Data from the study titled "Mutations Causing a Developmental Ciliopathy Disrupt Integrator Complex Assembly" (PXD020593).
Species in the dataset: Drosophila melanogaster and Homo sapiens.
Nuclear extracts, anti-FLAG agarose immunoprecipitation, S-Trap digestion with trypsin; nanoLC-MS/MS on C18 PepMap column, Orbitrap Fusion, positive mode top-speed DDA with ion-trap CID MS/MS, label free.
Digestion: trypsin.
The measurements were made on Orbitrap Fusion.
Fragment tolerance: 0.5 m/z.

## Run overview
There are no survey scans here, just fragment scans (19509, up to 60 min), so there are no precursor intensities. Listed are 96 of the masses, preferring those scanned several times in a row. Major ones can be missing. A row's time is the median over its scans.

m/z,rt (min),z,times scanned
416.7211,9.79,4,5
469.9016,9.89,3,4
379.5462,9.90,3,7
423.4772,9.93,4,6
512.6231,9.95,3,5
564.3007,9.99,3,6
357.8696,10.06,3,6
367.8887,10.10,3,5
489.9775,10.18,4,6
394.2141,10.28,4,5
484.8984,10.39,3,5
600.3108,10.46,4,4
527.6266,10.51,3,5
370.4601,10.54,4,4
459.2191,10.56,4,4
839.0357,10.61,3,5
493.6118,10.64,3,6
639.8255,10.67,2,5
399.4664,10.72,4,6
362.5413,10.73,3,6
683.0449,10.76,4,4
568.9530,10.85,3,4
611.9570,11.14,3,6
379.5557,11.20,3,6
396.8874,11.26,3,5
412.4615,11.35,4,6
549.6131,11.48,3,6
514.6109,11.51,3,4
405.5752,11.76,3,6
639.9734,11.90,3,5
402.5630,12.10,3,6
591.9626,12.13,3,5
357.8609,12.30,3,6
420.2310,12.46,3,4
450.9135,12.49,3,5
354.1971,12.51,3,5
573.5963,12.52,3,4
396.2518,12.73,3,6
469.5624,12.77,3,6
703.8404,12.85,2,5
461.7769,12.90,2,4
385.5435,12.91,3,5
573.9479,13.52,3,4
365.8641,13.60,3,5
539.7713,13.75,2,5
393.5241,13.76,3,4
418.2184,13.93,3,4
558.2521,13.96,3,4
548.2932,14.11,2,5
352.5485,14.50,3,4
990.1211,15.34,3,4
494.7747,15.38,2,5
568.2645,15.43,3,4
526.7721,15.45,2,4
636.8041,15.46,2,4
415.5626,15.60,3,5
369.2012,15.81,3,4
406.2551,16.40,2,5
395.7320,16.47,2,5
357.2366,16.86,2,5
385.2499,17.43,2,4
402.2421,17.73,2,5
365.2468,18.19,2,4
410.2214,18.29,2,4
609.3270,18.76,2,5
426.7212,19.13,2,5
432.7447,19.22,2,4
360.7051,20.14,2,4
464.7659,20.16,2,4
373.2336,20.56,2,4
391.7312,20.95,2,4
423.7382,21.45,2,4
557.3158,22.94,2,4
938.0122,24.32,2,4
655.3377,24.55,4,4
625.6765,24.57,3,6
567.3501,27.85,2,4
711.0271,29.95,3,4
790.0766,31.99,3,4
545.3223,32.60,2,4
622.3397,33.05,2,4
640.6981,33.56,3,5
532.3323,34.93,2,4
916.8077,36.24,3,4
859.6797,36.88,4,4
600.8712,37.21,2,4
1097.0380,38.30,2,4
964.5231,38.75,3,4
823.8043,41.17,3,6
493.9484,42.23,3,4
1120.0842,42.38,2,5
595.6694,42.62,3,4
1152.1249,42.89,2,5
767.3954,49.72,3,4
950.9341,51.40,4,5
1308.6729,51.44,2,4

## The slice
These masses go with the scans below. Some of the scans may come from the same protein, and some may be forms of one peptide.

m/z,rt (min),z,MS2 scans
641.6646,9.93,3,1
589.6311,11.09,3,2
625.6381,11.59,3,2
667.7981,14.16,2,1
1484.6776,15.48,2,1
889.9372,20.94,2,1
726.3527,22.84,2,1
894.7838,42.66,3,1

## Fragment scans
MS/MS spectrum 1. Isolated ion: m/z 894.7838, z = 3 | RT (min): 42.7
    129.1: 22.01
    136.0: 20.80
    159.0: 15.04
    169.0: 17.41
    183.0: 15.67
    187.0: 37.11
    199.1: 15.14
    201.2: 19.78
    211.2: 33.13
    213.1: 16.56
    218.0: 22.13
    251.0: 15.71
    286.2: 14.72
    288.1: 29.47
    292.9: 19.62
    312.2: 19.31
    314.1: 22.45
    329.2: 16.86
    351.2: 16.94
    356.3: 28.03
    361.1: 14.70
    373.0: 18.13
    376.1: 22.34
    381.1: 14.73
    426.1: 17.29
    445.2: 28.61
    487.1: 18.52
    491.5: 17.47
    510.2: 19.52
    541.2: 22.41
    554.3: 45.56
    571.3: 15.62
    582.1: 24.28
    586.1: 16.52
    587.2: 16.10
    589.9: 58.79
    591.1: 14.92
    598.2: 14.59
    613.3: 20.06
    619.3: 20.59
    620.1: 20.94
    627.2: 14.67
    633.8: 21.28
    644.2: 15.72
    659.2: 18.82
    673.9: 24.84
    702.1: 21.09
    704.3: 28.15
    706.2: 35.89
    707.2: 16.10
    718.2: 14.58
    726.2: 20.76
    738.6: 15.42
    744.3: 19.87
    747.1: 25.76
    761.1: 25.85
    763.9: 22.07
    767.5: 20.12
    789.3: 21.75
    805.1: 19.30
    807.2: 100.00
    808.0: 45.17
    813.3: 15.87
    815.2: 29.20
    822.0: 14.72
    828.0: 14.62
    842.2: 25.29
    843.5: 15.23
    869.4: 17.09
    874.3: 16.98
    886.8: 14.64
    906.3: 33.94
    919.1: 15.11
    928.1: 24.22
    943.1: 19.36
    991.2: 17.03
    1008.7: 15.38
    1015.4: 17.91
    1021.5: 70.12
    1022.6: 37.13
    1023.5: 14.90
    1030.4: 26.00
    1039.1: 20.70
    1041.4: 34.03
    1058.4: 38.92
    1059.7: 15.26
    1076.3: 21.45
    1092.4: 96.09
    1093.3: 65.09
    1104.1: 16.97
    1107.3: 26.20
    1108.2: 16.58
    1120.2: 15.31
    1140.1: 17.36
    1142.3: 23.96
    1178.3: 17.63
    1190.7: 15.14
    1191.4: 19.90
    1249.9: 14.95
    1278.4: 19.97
Peptide matches:
  LDGSSEIIYEALISVADVTSDQSAAK [0.99]
From: Regulatory protein zeste (Dmel\CG15107, A0A0B4KFV4, Drosophila melanogaster)
Peak labels:
| m/z | ion |
|---|---|
| 136.0 | immonium Y |
| 187.0 | b4²⁺ |
| 218.0 | y2 |
| 373.0 | b4 |
| 376.1 | y4 |
| 487.1 | y5-NH3 |
| 554.3 | b10²⁺ |
| 589.9 | b11²⁺ |
| 619.3 | y6 |
| 702.1 | b7 |
| 706.2 | y7 |
| 707.2 | y7 iso1 |
| 789.3 | y8-H2O |
| 807.2 | y8 |
| 808.0 | y8 iso1 |
| 815.2 | b8 |
| 906.3 | y9 |
| 991.2 | y19²⁺ |
| 1021.5 | y10 |
| 1022.6 | y10 iso1 |
| 1092.4 | y11 |
| 1093.3 | y11 iso1 |
| 1107.3 | b10 |
| 1108.2 | b10 iso1 |
| 1178.3 | b11 |
| 1191.4 | y12 |
| 1278.4 | y13 |

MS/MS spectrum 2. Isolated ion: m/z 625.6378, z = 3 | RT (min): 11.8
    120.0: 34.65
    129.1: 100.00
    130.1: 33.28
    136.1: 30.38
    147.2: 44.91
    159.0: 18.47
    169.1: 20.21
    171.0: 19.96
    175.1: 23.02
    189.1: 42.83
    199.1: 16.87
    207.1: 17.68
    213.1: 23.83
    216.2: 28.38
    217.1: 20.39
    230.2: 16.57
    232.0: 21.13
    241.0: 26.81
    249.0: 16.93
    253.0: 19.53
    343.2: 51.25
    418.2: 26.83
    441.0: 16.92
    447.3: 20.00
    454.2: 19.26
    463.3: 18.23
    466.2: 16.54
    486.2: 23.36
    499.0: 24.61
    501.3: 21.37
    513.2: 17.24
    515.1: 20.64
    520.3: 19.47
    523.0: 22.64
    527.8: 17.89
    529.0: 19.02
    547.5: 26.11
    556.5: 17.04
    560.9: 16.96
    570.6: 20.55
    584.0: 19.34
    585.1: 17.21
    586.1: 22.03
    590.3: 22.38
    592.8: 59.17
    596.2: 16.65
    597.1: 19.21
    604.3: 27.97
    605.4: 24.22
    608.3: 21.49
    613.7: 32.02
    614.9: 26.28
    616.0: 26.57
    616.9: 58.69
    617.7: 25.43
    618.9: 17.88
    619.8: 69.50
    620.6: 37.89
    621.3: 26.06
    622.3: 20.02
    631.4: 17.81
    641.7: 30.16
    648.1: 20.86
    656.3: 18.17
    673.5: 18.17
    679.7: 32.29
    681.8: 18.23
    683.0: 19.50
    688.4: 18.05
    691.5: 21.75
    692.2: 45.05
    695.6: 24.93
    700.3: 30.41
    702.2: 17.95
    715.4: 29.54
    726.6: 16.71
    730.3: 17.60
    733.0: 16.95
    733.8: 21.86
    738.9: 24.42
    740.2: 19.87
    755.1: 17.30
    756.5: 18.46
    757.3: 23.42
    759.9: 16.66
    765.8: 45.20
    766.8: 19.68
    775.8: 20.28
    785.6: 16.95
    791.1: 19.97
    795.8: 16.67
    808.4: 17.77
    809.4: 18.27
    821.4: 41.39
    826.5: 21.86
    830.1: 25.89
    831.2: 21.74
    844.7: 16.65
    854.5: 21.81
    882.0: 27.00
Peptide matches: none found

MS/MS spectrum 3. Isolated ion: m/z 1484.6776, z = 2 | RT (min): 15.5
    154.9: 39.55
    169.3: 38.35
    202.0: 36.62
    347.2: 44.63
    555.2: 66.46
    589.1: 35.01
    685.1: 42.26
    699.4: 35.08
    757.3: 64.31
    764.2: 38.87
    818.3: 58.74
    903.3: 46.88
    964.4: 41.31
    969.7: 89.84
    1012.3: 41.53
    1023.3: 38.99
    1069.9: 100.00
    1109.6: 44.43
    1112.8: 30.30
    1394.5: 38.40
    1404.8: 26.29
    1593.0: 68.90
Peptide matches: no reliable match

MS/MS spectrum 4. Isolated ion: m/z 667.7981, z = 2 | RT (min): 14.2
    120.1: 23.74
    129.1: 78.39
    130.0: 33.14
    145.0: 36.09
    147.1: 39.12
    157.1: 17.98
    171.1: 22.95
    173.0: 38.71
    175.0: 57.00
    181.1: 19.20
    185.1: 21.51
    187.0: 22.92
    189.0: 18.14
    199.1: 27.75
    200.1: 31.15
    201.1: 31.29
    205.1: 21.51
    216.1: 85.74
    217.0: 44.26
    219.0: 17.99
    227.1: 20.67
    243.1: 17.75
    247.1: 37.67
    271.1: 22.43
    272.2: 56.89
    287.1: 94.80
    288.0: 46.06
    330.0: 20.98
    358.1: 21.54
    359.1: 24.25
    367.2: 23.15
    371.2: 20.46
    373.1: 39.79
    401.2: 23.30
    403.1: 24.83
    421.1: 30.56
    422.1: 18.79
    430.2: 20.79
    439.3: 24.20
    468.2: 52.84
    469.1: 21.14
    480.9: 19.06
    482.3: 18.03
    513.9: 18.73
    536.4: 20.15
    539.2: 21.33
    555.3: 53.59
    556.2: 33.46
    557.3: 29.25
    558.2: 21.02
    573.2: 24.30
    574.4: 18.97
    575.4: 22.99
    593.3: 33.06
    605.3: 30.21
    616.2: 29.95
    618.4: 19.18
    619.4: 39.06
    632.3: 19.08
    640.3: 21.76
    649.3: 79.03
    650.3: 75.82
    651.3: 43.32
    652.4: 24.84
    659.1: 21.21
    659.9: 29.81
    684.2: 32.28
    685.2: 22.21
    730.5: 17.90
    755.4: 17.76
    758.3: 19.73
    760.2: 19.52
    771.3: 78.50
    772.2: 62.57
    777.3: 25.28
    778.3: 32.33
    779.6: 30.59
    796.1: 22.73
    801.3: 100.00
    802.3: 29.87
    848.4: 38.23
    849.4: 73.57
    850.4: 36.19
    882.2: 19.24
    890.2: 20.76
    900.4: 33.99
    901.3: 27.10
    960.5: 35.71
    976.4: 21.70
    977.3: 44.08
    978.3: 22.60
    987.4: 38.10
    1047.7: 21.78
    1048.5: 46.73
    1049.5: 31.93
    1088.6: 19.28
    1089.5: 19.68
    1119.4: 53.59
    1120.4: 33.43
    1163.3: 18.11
Peptide matches:
  MDTSESESPVPR [0.99]
From: FI19420p1 (Dmel\CG1737, Q9VZ00, Drosophila melanogaster)
Peak labels:
| m/z | ion |
|---|---|
| 157.1 | y1-H2O |
| 175.0 | y1 |
| 219.0 | a2 |
| 247.1 | b2 |
| 272.2 | y2 |
| 330.0 | b3-H2O |
| 371.2 | y3 |
| 468.2 | y4 |
| 469.1 | y4 iso1 |
| 555.3 | y5 |
| 684.2 | y6 |
| 771.3 | y7 |
| 900.4 | y8 |
| 987.4 | y9 |
| 1088.6 | y10 |

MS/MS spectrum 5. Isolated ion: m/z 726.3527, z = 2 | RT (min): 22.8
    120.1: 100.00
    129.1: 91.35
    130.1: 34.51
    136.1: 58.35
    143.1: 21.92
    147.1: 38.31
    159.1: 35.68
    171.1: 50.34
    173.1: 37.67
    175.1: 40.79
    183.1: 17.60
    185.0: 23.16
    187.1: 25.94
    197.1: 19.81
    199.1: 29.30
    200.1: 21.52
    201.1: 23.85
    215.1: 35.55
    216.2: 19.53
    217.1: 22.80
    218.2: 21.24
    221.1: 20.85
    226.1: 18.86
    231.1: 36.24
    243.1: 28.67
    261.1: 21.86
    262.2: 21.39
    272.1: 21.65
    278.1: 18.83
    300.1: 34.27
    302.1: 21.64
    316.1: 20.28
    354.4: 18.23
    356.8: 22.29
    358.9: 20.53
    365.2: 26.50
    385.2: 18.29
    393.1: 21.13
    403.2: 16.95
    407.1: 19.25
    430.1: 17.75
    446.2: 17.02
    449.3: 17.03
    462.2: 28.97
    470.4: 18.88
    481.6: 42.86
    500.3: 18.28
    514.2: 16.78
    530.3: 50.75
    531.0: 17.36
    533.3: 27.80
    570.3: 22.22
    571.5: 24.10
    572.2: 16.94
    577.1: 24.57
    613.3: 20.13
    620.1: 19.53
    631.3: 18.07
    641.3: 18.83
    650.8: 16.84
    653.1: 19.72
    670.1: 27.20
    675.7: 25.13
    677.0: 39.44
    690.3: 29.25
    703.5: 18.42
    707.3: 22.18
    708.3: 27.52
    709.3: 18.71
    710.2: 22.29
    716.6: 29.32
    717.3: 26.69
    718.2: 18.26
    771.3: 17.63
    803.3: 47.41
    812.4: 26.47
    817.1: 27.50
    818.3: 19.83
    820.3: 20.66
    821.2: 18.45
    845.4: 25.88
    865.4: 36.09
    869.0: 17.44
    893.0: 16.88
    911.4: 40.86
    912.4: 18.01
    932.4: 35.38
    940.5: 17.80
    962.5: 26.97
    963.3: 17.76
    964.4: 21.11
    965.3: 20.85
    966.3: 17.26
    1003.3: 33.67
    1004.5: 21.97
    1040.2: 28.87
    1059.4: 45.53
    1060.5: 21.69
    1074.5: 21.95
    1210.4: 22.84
Peptide matches:
  FTEAAELIDAESR [0.99]
From: Protein strawberry notch (sno, A8JUV0, Drosophila melanogaster)
Peak labels:
| m/z | ion |
|---|---|
| 175.1 | y1 |
| 221.1 | a2 |
| 231.1 | b2-H2O |
| 449.3 | b4 |
| 462.2 | y4 |
| 577.1 | y5 |
| 631.3 | b6-H2O |
| 690.3 | y6 |
| 717.3 | parent-H2O²⁺ |
| 803.3 | y7 |
| 932.4 | y8 |
| 1003.3 | y9 |
| 1004.5 | y9 iso1 |
| 1074.5 | y10 |

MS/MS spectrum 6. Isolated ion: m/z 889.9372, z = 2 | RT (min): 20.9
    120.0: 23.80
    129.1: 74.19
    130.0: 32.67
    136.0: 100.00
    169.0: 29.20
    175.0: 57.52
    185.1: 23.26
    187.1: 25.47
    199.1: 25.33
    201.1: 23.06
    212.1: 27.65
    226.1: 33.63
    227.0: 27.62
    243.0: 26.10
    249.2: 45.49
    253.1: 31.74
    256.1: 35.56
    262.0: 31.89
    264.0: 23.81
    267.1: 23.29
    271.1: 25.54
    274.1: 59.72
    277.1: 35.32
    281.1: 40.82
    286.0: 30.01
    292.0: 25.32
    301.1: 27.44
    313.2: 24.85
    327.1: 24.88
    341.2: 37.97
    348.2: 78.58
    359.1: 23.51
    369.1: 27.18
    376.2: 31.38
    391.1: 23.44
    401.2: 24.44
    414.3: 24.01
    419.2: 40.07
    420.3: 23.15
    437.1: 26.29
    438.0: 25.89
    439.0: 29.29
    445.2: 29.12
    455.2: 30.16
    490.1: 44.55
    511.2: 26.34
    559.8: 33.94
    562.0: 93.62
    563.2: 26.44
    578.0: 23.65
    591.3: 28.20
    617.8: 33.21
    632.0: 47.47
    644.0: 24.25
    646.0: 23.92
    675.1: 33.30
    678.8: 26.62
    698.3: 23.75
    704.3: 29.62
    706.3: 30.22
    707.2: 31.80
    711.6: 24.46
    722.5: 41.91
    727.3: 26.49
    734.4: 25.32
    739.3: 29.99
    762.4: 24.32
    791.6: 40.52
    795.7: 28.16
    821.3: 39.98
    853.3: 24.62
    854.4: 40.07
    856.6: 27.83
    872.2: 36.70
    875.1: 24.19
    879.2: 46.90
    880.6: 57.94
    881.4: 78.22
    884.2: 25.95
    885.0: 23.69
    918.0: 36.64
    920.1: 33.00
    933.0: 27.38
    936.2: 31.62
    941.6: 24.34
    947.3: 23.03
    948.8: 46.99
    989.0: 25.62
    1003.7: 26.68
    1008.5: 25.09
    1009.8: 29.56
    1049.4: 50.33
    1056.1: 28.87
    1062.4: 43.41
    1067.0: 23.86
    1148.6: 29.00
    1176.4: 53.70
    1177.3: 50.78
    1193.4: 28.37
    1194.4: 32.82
Peptide matches:
  YLAALADGGGQSIGTNDR [0.99]
From: FI19420p1 (Dmel\CG1737, Q9VZ00, Drosophila melanogaster)
Peak labels:
| m/z | ion |
|---|---|
| 175.0 | y1 |
| 249.2 | a2 |
| 277.1 | b2 |
| 348.2 | b3 |
| 391.1 | a4 |
| 401.2 | b4-H2O |
| 419.2 | b4 |
| 562.0 | y5 |
| 675.1 | y6 |
| 762.4 | y7 |
| 880.6 | parent-H2O²⁺ |
| 947.3 | y9 |
| 1176.4 | y12 |

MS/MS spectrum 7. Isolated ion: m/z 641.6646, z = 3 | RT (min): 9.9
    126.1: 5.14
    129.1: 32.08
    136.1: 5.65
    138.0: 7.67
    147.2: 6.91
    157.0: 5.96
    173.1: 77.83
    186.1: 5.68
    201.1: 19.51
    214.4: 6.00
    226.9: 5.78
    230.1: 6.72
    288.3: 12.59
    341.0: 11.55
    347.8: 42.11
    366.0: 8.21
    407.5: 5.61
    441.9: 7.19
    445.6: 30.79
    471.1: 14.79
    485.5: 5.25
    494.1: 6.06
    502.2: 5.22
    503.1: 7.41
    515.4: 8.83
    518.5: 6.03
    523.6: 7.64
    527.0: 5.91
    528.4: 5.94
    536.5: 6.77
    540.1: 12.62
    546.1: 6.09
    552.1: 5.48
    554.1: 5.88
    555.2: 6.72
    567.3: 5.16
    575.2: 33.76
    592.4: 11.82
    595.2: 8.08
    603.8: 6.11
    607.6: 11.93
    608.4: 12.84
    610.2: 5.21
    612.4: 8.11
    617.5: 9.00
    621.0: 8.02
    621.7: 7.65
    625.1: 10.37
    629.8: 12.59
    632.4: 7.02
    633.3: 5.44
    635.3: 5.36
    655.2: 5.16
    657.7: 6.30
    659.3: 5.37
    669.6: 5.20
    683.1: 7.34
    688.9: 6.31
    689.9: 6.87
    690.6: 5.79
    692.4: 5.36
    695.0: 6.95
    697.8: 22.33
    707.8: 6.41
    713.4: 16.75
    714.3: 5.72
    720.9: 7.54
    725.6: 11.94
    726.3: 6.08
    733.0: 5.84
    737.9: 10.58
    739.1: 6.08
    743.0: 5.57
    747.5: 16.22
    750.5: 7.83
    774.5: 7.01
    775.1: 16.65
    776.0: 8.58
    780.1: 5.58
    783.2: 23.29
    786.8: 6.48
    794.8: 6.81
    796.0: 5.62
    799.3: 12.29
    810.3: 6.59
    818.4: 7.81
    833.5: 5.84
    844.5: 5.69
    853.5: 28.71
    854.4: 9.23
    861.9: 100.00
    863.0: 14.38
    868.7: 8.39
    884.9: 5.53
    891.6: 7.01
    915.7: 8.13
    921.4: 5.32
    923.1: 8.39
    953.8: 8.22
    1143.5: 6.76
Peptide matches:
  SLSAAVNHNNTTAGNPAKR [0.99]
From: FI19420p1 (Dmel\CG1737, Q9VZ00, Drosophila melanogaster)
Peak labels:
| m/z | ion |
|---|---|
| 173.1 | a2 |
| 201.1 | b2 |
| 288.3 | b3 |
| 471.1 | y4 |
| 515.4 | y10²⁺ |
| 555.2 | b11²⁺ |
| 575.2 | y17³⁺ |
| 697.8 | y13²⁺ |
| 713.4 | y7 |
| 714.3 | y7 iso1 |
| 747.5 | y14²⁺ |
| 783.2 | y15²⁺ |
| 861.9 | y17²⁺ |
| 915.7 | y9 |
| 1143.5 | y11 |

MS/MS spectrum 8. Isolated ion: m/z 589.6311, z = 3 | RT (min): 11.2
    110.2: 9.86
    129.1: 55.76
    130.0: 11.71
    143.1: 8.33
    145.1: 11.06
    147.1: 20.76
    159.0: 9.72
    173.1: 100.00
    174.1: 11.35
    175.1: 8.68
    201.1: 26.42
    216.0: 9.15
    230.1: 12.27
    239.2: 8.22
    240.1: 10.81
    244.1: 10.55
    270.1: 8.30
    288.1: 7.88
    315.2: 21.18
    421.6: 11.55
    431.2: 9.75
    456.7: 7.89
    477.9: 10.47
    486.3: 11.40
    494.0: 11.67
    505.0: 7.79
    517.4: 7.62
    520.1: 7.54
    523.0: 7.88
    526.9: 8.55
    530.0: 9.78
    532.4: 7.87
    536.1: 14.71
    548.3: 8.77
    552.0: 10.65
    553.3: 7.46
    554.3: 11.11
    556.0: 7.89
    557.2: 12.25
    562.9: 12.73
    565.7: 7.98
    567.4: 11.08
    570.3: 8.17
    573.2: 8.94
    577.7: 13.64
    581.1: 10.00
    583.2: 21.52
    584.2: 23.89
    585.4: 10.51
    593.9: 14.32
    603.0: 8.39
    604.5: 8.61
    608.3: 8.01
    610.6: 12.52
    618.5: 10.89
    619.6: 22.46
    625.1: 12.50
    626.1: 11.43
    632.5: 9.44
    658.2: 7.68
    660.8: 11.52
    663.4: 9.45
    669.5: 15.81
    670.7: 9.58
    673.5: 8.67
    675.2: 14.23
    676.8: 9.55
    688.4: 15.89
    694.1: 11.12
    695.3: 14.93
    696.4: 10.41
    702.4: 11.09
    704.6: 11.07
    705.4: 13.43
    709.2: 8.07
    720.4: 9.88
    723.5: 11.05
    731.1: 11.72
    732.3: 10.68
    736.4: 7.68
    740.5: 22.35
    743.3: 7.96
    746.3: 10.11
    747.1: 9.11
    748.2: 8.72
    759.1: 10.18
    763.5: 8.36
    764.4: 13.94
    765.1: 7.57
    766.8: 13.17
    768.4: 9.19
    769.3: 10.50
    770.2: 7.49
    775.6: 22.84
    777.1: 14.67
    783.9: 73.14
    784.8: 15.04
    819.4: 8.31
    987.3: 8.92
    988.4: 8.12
Relative to scan 7, this peptide measures about 156.10 Da lighter. Shared peaks include scan 7's b2 and b3. Moved by the same mass, divided by the ion's charge: scan 7's y4 to 315.2 (y3 here), y7 to 557.2 (y6 here), y11 to 987.3 (y10 here), y14²⁺ to 669.5 (y13²⁺ here), y17²⁺ to 783.9 (y16²⁺ here).
Peptide matches:
  SLSAAVNHNNTTAGNPAK [0.99]
From: FI19420p1 (Dmel\CG1737, Q9VZ00, Drosophila melanogaster)
Peak labels:
| m/z | ion |
|---|---|
| 129.1 | y1-H2O |
| 147.1 | y1 |
| 173.1 | a2 |
| 201.1 | b2 |
| 288.1 | b3 |
| 315.2 | y3 |
| 486.3 | y5 |
| 505.0 | b10²⁺ |
| 523.0 | y16³⁺ |
| 557.2 | y6 |
| 562.9 | y11²⁺ |
| 658.2 | y7 |
| 669.5 | y13²⁺ |
| 740.5 | y15²⁺ |
| 783.9 | y16²⁺ |
| 987.3 | y10 |

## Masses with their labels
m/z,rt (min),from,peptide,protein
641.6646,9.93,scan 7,SLSAAVNHNNTTAGNPAKR,FI19420p1 (Q9VZ00)
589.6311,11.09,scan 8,SLSAAVNHNNTTAGNPAK,FI19420p1 (Q9VZ00)
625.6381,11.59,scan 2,unknown,-
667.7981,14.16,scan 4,MDTSESESPVPR,FI19420p1 (Q9VZ00)
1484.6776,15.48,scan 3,unknown,-
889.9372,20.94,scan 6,YLAALADGGGQSIGTNDR,FI19420p1 (Q9VZ00)
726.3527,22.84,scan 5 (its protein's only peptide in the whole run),FTEAAELIDAESR,sno (rests on one peptide)
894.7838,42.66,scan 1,LDGSSEIIYEALISVADVTSDQSAAK,Regulatory protein zeste (A0A0B4KFV4)

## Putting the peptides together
- Scans 4, 6, 7 and 8: 4 peptides of FI19420p1 (Dmel\CG1737, Q9VZ00, Drosophila melanogaster). These scans cover residues 192-209, 355-366 and 538-556 of its 943 residues.